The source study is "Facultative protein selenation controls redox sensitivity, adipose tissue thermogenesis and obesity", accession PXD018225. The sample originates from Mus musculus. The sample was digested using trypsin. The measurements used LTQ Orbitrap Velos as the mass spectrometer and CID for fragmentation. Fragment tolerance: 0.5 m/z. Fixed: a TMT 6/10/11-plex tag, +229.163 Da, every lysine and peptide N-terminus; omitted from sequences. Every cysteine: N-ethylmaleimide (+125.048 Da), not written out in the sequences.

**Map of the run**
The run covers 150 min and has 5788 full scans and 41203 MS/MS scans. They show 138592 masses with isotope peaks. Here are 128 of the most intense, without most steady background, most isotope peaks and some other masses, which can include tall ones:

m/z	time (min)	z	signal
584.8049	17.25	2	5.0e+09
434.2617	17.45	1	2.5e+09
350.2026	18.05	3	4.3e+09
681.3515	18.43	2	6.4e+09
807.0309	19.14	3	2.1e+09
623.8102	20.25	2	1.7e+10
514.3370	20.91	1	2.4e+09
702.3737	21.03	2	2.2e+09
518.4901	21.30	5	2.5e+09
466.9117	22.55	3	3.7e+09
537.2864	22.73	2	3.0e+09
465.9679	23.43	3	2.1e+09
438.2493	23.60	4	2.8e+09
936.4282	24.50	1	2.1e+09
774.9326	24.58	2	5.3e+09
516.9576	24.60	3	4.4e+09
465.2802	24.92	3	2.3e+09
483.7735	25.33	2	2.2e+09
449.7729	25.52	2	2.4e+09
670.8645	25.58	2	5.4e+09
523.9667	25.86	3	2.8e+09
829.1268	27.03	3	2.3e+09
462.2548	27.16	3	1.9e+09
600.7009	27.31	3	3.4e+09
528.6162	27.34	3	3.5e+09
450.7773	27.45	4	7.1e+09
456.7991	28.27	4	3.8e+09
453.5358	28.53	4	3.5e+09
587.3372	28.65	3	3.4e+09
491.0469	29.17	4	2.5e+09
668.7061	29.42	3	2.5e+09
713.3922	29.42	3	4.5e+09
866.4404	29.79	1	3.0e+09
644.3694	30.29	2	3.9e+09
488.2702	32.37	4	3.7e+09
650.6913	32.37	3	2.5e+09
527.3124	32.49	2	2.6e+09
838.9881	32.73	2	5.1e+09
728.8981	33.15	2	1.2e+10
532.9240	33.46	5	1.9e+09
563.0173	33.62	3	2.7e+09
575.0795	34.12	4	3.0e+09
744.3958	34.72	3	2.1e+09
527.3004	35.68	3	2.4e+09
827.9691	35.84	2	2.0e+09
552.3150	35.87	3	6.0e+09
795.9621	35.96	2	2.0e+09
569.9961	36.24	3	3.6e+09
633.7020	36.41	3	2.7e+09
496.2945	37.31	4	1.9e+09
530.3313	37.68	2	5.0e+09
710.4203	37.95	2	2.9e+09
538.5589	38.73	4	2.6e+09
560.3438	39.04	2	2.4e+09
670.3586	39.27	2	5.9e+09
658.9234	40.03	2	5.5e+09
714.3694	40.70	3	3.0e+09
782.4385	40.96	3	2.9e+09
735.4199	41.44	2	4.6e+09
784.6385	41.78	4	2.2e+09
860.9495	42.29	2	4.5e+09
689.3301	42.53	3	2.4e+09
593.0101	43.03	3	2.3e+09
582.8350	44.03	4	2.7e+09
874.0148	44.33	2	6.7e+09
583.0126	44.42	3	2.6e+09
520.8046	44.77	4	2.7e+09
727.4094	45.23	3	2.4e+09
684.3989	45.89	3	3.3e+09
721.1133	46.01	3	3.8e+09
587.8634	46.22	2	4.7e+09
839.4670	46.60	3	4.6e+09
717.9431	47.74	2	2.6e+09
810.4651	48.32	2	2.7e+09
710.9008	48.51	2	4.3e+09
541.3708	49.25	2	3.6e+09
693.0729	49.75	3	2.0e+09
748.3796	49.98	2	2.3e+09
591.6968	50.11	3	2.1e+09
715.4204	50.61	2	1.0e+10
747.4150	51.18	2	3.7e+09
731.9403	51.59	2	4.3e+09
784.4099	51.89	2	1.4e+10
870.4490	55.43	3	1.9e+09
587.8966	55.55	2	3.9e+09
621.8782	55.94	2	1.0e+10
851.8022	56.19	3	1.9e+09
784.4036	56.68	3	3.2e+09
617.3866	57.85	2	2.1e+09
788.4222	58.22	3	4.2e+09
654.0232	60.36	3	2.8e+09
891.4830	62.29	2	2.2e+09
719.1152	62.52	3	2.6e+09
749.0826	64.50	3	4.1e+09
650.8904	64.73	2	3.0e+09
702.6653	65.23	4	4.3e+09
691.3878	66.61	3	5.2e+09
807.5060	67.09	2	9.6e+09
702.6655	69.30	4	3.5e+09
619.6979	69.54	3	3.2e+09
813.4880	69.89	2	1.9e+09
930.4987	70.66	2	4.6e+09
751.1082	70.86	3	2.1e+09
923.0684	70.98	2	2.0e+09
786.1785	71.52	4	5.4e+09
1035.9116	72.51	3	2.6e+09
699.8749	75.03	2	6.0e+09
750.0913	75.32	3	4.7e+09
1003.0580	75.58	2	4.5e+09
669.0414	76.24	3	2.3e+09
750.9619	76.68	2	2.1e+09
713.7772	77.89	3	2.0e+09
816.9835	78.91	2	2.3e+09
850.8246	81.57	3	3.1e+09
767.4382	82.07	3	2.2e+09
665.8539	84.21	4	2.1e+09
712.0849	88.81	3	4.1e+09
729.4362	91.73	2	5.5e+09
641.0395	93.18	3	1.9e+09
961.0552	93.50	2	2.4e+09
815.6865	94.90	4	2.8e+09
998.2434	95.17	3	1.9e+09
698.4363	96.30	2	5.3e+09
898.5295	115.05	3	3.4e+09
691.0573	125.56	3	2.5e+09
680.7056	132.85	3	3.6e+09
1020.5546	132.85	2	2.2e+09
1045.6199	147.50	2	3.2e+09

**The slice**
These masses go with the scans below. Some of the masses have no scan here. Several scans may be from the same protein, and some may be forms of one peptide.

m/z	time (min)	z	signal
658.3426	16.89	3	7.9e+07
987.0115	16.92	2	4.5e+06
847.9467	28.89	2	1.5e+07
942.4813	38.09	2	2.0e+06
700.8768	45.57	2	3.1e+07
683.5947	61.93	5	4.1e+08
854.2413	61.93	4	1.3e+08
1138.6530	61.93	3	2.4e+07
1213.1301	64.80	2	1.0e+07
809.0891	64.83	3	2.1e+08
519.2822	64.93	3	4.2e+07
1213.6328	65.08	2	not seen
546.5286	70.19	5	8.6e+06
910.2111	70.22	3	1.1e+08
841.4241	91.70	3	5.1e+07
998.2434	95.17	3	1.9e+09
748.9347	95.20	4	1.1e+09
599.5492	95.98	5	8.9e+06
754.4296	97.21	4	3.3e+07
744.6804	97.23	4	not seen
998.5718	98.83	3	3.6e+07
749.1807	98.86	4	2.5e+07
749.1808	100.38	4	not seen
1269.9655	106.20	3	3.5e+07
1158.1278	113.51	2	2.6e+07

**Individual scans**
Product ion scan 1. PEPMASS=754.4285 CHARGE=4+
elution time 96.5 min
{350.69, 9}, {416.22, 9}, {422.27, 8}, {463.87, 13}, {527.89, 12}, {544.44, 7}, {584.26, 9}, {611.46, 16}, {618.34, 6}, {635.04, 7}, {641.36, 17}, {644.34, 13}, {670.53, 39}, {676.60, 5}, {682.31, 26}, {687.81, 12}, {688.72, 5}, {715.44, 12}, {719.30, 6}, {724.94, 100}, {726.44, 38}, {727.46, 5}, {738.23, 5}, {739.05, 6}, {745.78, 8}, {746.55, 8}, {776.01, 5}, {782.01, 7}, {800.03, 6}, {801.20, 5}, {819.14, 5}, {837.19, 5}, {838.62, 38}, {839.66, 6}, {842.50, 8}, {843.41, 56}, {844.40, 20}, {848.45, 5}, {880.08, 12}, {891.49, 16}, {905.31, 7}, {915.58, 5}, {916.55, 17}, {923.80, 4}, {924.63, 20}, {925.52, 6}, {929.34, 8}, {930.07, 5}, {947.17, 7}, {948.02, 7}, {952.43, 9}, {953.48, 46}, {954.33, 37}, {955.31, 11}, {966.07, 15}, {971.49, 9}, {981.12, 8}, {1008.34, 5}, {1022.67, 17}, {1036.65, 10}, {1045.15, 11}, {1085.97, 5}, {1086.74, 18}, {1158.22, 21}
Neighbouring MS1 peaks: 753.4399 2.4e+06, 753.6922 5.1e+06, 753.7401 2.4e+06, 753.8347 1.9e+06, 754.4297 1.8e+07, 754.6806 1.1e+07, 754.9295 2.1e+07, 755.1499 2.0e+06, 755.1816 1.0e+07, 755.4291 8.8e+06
Leading candidate: no confident match

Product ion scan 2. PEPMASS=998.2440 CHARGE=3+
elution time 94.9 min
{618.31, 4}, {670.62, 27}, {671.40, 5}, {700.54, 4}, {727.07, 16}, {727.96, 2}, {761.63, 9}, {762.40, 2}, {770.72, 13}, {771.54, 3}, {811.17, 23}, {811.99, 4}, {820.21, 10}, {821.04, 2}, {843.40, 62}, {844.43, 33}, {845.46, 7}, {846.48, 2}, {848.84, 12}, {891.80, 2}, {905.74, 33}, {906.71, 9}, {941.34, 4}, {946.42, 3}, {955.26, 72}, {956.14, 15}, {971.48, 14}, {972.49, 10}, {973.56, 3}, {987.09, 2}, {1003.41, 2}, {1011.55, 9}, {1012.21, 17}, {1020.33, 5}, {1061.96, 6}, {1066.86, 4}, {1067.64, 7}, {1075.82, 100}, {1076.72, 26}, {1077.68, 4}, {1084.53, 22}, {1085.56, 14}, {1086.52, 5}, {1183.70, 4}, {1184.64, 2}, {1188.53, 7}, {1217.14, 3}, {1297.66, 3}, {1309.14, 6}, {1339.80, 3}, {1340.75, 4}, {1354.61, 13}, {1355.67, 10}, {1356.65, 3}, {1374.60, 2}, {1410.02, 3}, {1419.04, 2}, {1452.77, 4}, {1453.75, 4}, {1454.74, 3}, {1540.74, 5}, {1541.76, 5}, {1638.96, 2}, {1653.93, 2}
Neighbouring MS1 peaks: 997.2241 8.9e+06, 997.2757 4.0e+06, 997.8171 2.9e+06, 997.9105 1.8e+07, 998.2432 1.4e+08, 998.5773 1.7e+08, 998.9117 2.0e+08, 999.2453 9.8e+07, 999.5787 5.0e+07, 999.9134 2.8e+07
Leading candidate: LKPEQLGDISVGNVLQPGAGAIMAR
ID confidence: 0.99
Alternatives: none close
Peak assignments: 618.31 [y6] | 843.40 [y9] | 971.48 [y10] | 1084.53 [y11] | 1183.70 [y12] | 1297.66 [y13] | 1354.61 [y14] | 1453.75 [y15] | 1540.74 [y16] | 1653.93 [y17] | 700.54 [b2] | 1339.80 [b8] | 670.62 [b8++] | 1452.77 [b9] | 727.07 [b9++] | 1638.96 [b11] | 820.21 [b11++] | 848.84 [b12++] | 905.74 [b13++] | 955.26 [b14++] | 1011.55 [b15++] | 1075.82 [b16++] | 1410.02 [b24++] | 811.17 [b11-H2O++] | 770.72 [b10++ or y16++] | 844.43 [y9 13C] | 972.49 [y10 13C] | 1085.56 [y11 13C] | 1184.64 [y12 13C] | 1355.67 [y14 13C] | 1454.74 [y15 13C] | 1541.76 [y16 13C]

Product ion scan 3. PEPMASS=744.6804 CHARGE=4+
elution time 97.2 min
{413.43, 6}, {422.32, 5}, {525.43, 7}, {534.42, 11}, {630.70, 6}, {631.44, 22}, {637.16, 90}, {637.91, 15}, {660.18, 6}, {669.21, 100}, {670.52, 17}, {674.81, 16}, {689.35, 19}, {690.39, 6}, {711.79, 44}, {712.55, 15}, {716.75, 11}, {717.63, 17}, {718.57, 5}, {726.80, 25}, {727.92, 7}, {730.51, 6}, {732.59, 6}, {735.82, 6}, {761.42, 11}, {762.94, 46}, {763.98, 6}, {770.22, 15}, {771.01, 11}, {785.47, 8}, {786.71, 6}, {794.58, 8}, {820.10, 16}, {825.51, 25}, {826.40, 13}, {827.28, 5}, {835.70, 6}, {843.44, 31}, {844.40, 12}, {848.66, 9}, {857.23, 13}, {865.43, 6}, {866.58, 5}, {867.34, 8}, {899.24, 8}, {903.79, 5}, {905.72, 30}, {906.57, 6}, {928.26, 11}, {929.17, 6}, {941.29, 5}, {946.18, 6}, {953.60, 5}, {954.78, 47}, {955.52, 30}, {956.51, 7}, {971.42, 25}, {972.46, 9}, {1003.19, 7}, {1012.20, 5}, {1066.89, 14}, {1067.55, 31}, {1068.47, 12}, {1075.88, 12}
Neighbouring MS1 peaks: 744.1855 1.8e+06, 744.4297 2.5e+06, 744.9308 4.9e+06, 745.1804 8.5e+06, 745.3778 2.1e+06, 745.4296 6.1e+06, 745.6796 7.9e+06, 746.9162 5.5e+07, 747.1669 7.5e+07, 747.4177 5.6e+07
Leading candidate: unassigned

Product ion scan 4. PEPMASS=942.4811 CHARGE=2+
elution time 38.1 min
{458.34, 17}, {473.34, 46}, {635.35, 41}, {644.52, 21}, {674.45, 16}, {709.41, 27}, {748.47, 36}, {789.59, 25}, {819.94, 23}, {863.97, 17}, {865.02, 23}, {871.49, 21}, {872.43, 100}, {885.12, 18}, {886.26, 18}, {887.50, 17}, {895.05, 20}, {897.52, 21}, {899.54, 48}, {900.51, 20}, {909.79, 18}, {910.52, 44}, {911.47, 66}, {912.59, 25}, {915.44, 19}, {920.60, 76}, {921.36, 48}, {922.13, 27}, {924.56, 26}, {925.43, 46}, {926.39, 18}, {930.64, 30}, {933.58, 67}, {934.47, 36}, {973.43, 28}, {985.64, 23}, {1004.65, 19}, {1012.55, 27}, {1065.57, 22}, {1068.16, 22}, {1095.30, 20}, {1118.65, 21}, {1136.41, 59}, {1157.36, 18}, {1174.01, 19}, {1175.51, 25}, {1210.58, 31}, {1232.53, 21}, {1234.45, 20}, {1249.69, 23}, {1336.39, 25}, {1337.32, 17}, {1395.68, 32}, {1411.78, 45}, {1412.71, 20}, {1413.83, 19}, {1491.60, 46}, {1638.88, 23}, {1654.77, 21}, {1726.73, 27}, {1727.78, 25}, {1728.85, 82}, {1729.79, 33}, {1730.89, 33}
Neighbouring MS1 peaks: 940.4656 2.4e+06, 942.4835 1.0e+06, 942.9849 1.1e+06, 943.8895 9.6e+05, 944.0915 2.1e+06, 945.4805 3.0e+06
Leading candidate: YNQLYTYGYGSVAR
ID confidence: 0.99
Alternatives: none close
Peak assignments: 709.41 [y7] | 872.43 [y8] | 973.43 [y9] | 1136.41 [y10] | 1249.69 [y11] | 1491.60 [y13] | 635.35 [b3] | 748.47 [b4] | 911.47 [b5] | 1012.55 [b6] | 1175.51 [b7] | 1232.53 [b8] | 1395.68 [b9] | 1638.88 [b12] | 933.58 [p-H2O++] | 912.59 [b5 13C]

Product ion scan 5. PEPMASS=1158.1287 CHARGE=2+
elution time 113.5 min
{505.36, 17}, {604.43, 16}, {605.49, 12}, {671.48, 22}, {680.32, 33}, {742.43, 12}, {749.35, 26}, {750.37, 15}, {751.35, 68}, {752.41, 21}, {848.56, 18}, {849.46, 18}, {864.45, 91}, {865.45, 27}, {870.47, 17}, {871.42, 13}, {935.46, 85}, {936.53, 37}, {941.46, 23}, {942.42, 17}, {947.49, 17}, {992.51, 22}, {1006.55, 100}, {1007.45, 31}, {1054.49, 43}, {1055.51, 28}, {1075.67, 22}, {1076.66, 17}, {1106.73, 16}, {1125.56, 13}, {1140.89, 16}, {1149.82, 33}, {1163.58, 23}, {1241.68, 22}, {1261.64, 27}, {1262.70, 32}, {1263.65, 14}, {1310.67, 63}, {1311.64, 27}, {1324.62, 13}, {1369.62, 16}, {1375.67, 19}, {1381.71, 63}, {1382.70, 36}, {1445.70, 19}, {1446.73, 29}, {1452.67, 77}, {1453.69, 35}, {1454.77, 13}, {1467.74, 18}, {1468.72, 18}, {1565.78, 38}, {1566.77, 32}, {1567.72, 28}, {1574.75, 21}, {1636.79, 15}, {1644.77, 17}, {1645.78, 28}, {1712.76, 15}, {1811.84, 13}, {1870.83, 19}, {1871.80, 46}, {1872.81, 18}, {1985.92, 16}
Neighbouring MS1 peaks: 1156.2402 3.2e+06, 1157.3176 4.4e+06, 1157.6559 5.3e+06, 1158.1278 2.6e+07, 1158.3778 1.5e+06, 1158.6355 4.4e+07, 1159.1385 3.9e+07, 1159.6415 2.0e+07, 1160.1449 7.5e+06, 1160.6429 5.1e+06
Leading candidate: TNPEAQALWQVVGSSVIMR
ID confidence: 0.99
Alternatives: none close
Peak assignments: 749.35 [y7] | 848.56 [y8] | 947.49 [y9] | 1075.67 [y10] | 1261.64 [y11] | 1445.70 [y13] | 1644.77 [y15] | 1870.83 [y17] | 671.48 [b4] | 742.43 [b5] | 870.47 [b6] | 941.46 [b7] | 1054.49 [b8] | 1467.74 [b11] | 750.37 [y7 13C] | 942.42 [b7 13C] | 1055.51 [b8 13C] | 1076.66 [y10 13C] | 1468.72 [b11 13C]

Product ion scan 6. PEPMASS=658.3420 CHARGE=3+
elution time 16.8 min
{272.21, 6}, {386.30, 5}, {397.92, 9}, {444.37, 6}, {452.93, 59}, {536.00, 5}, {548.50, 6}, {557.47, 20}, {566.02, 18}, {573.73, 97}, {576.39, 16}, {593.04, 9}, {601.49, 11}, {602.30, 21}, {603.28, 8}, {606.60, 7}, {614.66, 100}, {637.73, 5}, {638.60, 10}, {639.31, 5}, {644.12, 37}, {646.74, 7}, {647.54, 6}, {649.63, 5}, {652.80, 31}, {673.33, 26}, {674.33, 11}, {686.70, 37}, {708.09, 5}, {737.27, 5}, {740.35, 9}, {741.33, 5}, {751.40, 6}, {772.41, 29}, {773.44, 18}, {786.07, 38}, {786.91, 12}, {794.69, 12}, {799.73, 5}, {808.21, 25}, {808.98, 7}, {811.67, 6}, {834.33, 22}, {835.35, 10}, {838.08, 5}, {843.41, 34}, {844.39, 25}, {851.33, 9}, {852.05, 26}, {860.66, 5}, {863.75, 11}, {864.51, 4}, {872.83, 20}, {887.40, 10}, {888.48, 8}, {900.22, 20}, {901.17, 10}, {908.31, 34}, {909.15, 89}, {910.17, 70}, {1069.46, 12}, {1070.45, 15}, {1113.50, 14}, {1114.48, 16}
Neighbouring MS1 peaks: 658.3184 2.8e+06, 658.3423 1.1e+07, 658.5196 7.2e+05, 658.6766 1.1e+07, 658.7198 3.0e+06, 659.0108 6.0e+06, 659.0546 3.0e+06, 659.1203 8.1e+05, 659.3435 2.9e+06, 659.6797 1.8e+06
Leading candidate: ENEAVAPEFTNRNPR
ID confidence: 0.99
Alternatives: none close
Peak assignments: 272.21 [y2] | 386.30 [y3] | 452.93 [y7++] | 566.02 [y9++] | 601.49 [y10++] | 686.70 [y12++] | 808.21 [y14++] | 602.30 [b3] | 673.33 [b4] | 772.41 [b5] | 843.41 [b6] | 1069.46 [b8] | 794.69 [b12++] | 851.33 [b13++] | 900.22 [b14++] | 639.31 [y5-NH3] | 740.35 [y6-NH3] | 887.40 [y7-NH3] | 1113.50 [y9-NH3] | 603.28 [b3 13C] | 674.33 [b4 13C] | 741.33 [y6-NH3 13C] | 773.44 [b5 13C]

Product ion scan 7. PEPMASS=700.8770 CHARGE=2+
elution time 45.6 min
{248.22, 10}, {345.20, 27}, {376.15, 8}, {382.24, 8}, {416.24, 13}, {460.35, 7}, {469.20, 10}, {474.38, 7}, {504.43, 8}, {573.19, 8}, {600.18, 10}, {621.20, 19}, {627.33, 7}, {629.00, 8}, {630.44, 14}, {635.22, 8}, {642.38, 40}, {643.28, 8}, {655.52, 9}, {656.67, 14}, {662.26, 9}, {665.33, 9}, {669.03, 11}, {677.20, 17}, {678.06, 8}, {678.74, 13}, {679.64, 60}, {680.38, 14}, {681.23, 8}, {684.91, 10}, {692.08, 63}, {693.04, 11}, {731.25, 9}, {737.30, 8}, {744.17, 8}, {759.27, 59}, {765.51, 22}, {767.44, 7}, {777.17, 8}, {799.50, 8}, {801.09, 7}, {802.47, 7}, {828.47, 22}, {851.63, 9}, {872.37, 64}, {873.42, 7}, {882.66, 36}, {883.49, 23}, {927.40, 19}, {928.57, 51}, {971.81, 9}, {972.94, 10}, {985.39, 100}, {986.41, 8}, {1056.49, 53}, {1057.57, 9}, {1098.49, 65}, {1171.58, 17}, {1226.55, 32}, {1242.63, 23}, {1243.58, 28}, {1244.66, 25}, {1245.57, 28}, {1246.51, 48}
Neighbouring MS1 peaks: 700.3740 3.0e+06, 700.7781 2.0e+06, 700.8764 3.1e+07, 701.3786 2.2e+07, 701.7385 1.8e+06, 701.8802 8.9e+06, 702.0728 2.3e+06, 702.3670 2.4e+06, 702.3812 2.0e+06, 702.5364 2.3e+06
Leading candidate: DCGELILQR
ID confidence: 0.99
Alternatives: none close
Peak assignments: 416.24 [y3] | 642.38 [y5] | 828.47 [y7] | 1056.49 [y8] | 345.20 [b1] | 573.19 [b2] | 759.27 [b4] | 872.37 [b5] | 985.39 [b6] | 1098.49 [b7] | 1226.55 [b8] | 731.25 [a4] | 692.08 [p-H2O++] | 643.28 [y5 13C] | 873.42 [b5 13C] | 986.41 [b6 13C] | 1057.57 [y8 13C]

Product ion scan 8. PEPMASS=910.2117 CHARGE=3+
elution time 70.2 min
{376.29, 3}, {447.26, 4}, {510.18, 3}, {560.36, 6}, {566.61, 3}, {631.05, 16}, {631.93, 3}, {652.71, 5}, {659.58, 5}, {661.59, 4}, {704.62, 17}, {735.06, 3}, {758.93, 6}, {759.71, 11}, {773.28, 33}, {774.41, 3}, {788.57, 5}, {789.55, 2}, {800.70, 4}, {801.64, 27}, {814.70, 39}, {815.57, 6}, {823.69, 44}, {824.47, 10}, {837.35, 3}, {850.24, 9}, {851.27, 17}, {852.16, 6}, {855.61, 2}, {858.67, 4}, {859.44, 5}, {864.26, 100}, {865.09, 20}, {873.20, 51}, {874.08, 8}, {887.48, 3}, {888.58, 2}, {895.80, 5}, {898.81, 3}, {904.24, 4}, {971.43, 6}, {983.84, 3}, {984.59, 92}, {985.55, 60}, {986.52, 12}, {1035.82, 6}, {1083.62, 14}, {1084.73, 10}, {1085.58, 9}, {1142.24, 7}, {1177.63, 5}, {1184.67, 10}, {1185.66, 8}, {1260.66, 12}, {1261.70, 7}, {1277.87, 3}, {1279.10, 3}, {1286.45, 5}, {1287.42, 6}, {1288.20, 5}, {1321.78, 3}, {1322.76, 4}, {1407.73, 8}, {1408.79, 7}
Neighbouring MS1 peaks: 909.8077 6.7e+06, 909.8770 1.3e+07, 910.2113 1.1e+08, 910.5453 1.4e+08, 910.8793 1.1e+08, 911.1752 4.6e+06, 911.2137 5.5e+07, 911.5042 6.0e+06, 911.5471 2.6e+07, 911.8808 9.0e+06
Leading candidate: KTMQALEFHTVPVEVLAK
ID confidence: 0.99
Alternatives: none close
Peak assignments: 376.29 [y1] | 447.26 [y2] | 560.36 [y3] | 788.57 [y5] | 887.48 [y6] | 984.59 [y7] | 1083.62 [y8] | 1184.67 [y9] | 1321.78 [y10] | 661.59 [y10++] | 735.06 [y11++] | 1260.66 [b7] | 631.05 [b7++] | 1407.73 [b8] | 704.62 [b8++] | 773.28 [b9++] | 823.69 [b10++] | 873.20 [b11++] | 789.55 [y5 13C] | 985.55 [y7 13C] | 1084.73 [y8 13C] | 1185.66 [y9 13C] | 1261.70 [b7 13C] | 1408.79 [b8 13C]

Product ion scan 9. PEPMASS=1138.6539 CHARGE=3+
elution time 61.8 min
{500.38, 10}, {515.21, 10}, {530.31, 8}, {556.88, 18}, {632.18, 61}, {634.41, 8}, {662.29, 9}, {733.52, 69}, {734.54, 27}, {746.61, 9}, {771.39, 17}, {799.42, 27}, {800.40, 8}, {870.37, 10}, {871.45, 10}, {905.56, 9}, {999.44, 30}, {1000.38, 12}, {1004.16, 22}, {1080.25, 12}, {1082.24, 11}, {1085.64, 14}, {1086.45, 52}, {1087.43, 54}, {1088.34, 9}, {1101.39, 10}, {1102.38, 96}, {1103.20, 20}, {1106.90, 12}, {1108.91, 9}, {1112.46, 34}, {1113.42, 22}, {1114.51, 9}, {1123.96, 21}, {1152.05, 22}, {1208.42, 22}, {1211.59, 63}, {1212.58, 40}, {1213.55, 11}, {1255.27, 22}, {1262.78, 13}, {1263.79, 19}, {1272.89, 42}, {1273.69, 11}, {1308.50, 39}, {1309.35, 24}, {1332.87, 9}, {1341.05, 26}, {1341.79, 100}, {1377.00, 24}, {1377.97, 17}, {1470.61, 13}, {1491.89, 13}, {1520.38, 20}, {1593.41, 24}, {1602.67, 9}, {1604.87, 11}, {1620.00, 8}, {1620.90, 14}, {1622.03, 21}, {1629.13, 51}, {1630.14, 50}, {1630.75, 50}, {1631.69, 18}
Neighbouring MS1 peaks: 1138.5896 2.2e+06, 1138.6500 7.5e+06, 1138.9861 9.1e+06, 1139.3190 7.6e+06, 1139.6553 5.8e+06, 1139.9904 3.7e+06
Leading candidate: GCFHAEIVPVTTTVLNDKGDKK
ID confidence: 0.99
Alternatives: none close
Peak assignments: 733.52 [y2] | 905.56 [y4] | 1262.78 [y5] | 632.18 [y5++] | 1491.89 [y7] | 1604.87 [y8] | 1004.16 [y12++] | 1102.38 [y14++] | 1208.42 [y16++] | 1272.89 [y17++] | 1308.50 [y18++] | 1377.00 [y19++] | 515.21 [b2] | 662.29 [b3] | 799.42 [b4] | 870.37 [b5] | 999.44 [b6] | 500.38 [b6++] | 1112.46 [b7] | 556.88 [b7++] | 1211.59 [b8] | 1255.27 [b18++] | 1341.05 [b20++] | 1263.79 [y17-H2O++] | 771.39 [a4] | 734.54 [y2 13C] | 800.40 [b4 13C] | 1000.38 [b6 13C] | 1113.42 [b7 13C] | 1212.58 [b8 13C]

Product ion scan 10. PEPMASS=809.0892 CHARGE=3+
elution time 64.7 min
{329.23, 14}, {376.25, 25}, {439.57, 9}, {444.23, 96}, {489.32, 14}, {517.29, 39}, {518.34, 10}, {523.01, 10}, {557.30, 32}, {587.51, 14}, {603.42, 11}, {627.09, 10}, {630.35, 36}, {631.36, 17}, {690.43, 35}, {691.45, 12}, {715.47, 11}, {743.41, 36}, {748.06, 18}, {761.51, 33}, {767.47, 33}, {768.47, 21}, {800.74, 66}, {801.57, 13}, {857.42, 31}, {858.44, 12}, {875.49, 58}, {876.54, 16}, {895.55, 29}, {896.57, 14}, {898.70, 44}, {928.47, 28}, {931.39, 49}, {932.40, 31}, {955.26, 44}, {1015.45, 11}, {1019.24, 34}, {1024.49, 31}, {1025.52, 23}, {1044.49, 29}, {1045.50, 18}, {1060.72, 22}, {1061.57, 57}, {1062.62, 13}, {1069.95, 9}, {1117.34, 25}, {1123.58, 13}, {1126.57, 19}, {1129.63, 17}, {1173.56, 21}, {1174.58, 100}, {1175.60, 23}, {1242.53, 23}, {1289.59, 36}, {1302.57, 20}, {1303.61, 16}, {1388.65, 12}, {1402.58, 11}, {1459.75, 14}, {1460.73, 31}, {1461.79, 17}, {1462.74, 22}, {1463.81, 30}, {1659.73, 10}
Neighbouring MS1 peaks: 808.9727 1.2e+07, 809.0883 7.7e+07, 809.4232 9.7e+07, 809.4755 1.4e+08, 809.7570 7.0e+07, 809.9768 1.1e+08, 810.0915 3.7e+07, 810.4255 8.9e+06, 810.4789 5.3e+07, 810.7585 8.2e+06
Leading candidate: LENTEDIEEVEQHIQTIR
ID confidence: 0.99
Alternatives: none close
Peak assignments: 517.29 [y4] | 630.35 [y5] | 767.47 [y6] | 895.55 [y7] | 1024.49 [y8] | 1123.58 [y9] | 627.09 [y10++] | 748.06 [y12++] | 931.39 [b6] | 1044.49 [b7] | 1173.56 [b8] | 1302.57 [b9] | 898.70 [b13++] | 955.26 [b14++] | 1019.24 [b15++] | 1069.95 [b16++] | 1060.72 [b16-H2O++] | 444.23 [a2] | 518.34 [y4 13C] | 631.36 [y5 13C] | 768.47 [y6 13C] | 896.57 [y7 13C] | 932.40 [b6 13C] | 1025.52 [y8 13C] | 1045.50 [b7 13C] | 1303.61 [b9 13C]

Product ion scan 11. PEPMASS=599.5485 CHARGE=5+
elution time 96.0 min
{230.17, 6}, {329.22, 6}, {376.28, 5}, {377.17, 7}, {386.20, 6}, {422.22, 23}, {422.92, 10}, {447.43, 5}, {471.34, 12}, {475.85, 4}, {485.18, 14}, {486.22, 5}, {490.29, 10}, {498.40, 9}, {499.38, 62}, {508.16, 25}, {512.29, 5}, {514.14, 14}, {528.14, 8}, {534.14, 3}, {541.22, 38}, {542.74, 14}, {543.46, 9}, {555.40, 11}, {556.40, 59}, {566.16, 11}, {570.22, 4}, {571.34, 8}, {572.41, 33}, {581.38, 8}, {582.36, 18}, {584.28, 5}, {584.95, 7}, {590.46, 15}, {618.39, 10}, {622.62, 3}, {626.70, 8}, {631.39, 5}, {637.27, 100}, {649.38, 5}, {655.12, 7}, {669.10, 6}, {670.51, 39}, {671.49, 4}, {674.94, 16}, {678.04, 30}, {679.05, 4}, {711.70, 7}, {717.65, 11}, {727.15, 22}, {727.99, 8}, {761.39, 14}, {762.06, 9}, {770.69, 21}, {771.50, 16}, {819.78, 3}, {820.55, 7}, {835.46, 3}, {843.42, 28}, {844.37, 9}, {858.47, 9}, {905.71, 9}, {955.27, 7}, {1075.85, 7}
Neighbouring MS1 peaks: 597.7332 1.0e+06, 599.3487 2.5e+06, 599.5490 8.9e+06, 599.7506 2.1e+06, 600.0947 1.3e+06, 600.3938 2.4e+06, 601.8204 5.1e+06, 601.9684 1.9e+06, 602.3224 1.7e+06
Leading candidate: LKPEQLGDISVGNVLQPGAGAIMAR with an M+1 precursor
ID confidence: 0.75
Alternatives: LKPEQLGDISVGN(+0.98)VLQPGAGAIMAR (confidence 0.20)
A deamidated peptide is hard to tell from a heavier isotope of the unmodified one.
Peak assignments (first sequence): 377.17 [y3] | 490.29 [y4] | 618.39 [y6] | 843.42 [y9] | 422.22 [y9++] | 542.74 [y11++] | 649.38 [y13++] | 678.04 [y14++] | 528.14 [b5++] | 670.51 [b8++] | 727.15 [b9++] | 905.71 [b13++] | 955.27 [b14++] | 1075.85 [b16++] | 770.69 [b10++ or y16++] | 844.37 [y9 13C]

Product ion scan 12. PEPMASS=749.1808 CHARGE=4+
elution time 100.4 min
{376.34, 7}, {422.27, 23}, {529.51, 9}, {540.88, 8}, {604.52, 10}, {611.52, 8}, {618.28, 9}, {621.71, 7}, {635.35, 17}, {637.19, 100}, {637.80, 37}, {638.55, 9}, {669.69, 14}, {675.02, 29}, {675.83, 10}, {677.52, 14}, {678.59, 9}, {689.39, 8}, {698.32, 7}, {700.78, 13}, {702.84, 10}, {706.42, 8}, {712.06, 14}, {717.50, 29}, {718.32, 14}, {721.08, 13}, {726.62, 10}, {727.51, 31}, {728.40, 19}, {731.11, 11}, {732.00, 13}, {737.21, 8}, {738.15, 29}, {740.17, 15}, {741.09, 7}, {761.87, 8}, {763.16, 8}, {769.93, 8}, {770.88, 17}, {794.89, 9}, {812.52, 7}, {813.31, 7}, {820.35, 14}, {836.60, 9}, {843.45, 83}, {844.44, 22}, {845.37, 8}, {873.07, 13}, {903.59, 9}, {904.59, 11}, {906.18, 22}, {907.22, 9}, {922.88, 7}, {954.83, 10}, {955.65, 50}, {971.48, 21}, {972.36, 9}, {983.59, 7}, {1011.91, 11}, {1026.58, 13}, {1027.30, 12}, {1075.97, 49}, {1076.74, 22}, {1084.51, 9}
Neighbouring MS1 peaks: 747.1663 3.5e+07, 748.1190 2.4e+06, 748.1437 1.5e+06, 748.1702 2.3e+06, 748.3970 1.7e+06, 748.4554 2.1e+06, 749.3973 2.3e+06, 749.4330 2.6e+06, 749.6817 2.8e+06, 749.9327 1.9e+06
Leading candidate: LKPEQLGDISVGN(+0.98)VLQPGAGAIMAR
ID confidence: 0.45
Alternatives: LKPEQ(+0.98)LGDISVGNVLQPGAGAIMAR (confidence 0.35)
Too few site-determining ions to place the modification firmly.
Peak assignments (first sequence): 618.28 [y6] | 689.39 [y7] | 843.45 [y9] | 971.48 [y10] | 1084.51 [y11] | 906.18 [b13++] | 955.65 [b14++] | 1075.97 [b16++] | 844.44 [y9 13C] | 972.36 [y10 13C]

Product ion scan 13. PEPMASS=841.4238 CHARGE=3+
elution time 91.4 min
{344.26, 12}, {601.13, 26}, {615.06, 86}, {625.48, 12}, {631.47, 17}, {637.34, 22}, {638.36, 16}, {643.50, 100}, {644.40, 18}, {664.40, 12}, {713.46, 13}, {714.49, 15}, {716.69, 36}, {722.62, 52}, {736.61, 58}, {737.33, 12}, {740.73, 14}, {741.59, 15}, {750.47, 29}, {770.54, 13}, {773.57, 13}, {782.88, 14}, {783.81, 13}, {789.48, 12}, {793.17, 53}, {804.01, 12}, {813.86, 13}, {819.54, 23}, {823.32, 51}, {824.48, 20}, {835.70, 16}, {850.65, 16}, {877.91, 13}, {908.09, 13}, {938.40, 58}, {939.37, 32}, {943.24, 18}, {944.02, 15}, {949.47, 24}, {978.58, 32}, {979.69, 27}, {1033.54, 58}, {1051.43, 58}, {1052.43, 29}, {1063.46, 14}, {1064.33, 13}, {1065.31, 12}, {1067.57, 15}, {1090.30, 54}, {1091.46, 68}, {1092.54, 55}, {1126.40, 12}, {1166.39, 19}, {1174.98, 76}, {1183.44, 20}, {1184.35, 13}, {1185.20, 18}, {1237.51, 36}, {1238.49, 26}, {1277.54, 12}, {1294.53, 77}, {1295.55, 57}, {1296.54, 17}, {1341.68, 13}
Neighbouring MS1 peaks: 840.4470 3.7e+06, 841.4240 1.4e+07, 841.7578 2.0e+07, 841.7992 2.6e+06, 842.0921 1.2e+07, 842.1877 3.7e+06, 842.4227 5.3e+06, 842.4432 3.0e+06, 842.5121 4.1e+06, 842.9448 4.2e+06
Leading candidate: NPPVLCLHGWLDNANSFDR
ID confidence: 0.99
Alternatives: none close
Peak assignments: 823.32 [y7] | 938.40 [y8] | 1051.43 [y9] | 1237.51 [y10] | 1294.53 [y11] | 716.69 [y12++] | 1090.30 [y18++] | 344.26 [b1] | 637.34 [b4] | 750.47 [b5] | 978.58 [b6] | 1091.46 [b7] | 615.06 [b8++] | 643.50 [b9++] | 736.61 [b10++] | 793.17 [b11++] | 850.65 [b12++] | 1174.98 [b18++] | 1277.54 [y11-NH3] | 943.24 [b14++ or y15++] | 835.70 [p-H2O+++] | 824.48 [y7 13C] | 939.37 [y8 13C] | 1052.43 [y9 13C] | 1092.54 [b7 13C] | 1238.49 [y10 13C] | 1295.55 [y11 13C]

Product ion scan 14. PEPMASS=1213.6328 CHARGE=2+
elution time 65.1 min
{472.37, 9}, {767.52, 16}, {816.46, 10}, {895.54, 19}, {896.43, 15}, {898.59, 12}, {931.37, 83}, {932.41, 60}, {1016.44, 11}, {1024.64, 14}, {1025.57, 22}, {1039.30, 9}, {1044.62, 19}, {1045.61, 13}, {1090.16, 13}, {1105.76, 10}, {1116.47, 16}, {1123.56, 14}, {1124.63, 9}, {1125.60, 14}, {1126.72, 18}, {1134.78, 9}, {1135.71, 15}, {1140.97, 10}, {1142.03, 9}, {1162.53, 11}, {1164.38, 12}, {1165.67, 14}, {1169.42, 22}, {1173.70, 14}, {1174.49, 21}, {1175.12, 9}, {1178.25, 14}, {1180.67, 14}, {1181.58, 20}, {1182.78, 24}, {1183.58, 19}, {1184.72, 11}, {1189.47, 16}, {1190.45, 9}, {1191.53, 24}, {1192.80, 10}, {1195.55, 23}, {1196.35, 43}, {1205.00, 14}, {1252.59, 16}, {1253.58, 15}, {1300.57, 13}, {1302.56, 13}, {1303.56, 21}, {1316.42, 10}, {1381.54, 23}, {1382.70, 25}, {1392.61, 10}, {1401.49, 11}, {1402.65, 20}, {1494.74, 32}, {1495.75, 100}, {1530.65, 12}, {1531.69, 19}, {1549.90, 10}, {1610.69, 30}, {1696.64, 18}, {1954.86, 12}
Leading candidate: LENTEDIEEVEQHIQTIR with an M+1 precursor
ID confidence: 0.98
Alternatives: none close
Peak assignments: 767.52 [y6] | 895.54 [y7] | 1024.64 [y8] | 1123.56 [y9] | 1252.59 [y10] | 1381.54 [y11] | 1494.74 [y12] | 472.37 [b2] | 816.46 [b5] | 931.37 [b6] | 1044.62 [b7] | 1173.70 [b8] | 1302.56 [b9] | 1401.49 [b10] | 1530.65 [b11] | 898.59 [b13++] | 1016.44 [a7] | 932.41 [b6 13C] | 1045.61 [b7 13C] | 1124.63 [y9 13C] | 1253.58 [y10 13C] | 1382.70 [y11 13C]

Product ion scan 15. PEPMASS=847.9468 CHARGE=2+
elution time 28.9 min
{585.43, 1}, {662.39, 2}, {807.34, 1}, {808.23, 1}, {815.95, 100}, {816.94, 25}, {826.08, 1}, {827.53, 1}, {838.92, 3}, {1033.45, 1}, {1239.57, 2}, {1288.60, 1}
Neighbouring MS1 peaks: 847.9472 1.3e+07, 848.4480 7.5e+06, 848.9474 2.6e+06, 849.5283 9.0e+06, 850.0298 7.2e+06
Leading candidate: LQNAM(+15.99)TESGVMLR
ID confidence: 0.55
Alternatives: none close
Peak assignments: 662.39 [y6] | 585.43 [b3] | 1033.45 [b7] | 838.92 [p-H2O++]

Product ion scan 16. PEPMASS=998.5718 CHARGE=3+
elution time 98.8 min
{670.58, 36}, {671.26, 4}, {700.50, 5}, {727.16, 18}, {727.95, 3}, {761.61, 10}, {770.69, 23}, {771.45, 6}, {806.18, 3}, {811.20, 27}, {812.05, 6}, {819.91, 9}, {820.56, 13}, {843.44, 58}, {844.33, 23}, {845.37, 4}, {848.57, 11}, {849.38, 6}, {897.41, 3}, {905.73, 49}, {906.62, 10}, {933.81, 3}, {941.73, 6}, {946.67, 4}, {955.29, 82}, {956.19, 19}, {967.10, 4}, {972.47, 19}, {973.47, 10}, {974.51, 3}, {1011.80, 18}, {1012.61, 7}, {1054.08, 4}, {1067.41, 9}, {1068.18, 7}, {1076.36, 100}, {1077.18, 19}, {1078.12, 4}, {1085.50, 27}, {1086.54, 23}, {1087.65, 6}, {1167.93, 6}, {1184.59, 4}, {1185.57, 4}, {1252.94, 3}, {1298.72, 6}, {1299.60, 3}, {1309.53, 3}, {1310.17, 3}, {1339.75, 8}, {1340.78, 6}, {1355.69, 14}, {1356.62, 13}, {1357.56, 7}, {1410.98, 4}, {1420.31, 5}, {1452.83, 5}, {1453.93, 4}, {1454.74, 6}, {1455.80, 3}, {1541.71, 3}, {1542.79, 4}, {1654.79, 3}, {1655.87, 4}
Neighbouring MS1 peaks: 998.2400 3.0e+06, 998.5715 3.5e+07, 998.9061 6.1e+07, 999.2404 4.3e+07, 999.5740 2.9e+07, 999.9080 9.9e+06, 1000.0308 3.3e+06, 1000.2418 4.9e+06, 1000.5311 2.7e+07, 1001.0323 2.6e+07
Against scan 2, the neutral mass is about 0.98 Da heavier. Recurring here: scan 2's b8++, b9, b9++, b12++, b13++, b14++, b15++ and y9.
Leading candidate: LKPEQLGDISVGNVLQ(+0.98)PGAGAIMAR
ID confidence: 0.98
Alternatives: none close
Peak assignments: 843.44 [y9] | 972.47 [y10] | 1085.50 [y11] | 1184.59 [y12] | 1298.72 [y13] | 1355.69 [y14] | 1454.74 [y15] | 1541.71 [y16] | 1654.79 [y17] | 700.50 [b2] | 1339.75 [b8] | 670.58 [b8++] | 1452.83 [b9] | 727.16 [b9++] | 770.69 [b10++] | 848.57 [b12++] | 905.73 [b13++] | 955.29 [b14++] | 1011.80 [b15++] | 1076.36 [b16++] | 1252.94 [b21++] | 819.91 [b11++ or y17-NH3++] | 844.33 [y9 13C] | 973.47 [y10 13C] | 1086.54 [y11 13C] | 1299.60 [y13 13C] | 1340.78 [b8 13C] | 1356.62 [y14 13C] | 1453.93 [b9 13C] | 1455.80 [y15 13C]

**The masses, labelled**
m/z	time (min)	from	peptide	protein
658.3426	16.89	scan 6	ENEAVAPEFTNRNPR	Mrpl18
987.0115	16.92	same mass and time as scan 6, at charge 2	ENEAVAPEFTNRNPR	Mrpl18
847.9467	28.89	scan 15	LQNAM(+15.99)TESGVMLR (uncertain)	Mrpl18, if the peptide is right
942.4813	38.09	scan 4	YNQLYTYGYGSVAR	Lgals3bp
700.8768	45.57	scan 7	DCGELILQR	Serhl
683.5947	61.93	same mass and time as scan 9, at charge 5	GCFHAEIVPVTTTVLNDKGDKK	Acaa1b
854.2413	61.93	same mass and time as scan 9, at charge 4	GCFHAEIVPVTTTVLNDKGDKK	Acaa1b
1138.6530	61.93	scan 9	GCFHAEIVPVTTTVLNDKGDKK	Acaa1b
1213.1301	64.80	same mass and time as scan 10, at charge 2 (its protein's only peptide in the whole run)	LENTEDIEEVEQHIQTIR	Lmbrd1 (rests on one peptide)
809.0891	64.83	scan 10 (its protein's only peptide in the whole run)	LENTEDIEEVEQHIQTIR	Lmbrd1 (rests on one peptide)
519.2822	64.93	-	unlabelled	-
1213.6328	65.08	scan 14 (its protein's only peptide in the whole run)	LENTEDIEEVEQHIQTIR with an M+1 precursor	Lmbrd1 (rests on one peptide)
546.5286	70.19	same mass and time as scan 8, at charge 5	KTMQALEFHTVPVEVLAK	Lgals3bp
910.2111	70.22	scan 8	KTMQALEFHTVPVEVLAK	Lgals3bp
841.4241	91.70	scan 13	NPPVLCLHGWLDNANSFDR	Serhl
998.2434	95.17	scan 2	LKPEQLGDISVGNVLQPGAGAIMAR	Acaa1b
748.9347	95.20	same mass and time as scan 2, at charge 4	LKPEQLGDISVGNVLQPGAGAIMAR	Acaa1b
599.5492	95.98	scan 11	LKPEQLGDISVGNVLQPGAGAIMAR with an M+1 precursor (uncertain)	Acaa1b
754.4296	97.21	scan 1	unlabelled	-
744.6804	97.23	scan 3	unlabelled	-
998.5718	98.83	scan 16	LKPEQLGDISVGNVLQ(+0.98)PGAGAIMAR	Acaa1b
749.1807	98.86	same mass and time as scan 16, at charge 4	LKPEQLGDISVGNVLQ(+0.98)PGAGAIMAR	Acaa1b
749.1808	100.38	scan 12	LKPEQLGDISVGN(+0.98)VLQPGAGAIMAR (only a guess)	Acaa1b, if the peptide is right
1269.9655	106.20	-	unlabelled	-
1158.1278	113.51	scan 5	TNPEAQALWQVVGSSVIMR	Lgals3bp

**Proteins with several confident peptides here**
- Scans 2, 9, 11 and 16: 2 peptides of 3-ketoacyl-CoA thiolase B, peroxisomal (Acaa1b, Q8VCH0). These scans cover residues 78-102 and 217-238 of its 424 residues. Scan 12 may belong here too.
- Scans 4, 5 and 8: 3 peptides of Galectin-3-binding protein (Lgals3bp, Q07797). These scans cover residues 178-196, 376-393 and 433-446 of its 577 residues.
- Scans 7 and 13: 2 peptides of Serine hydrolase-like protein (Serhl, Q9EPB5). These scans cover residues 26-44 and 184-192 of its 311 residues.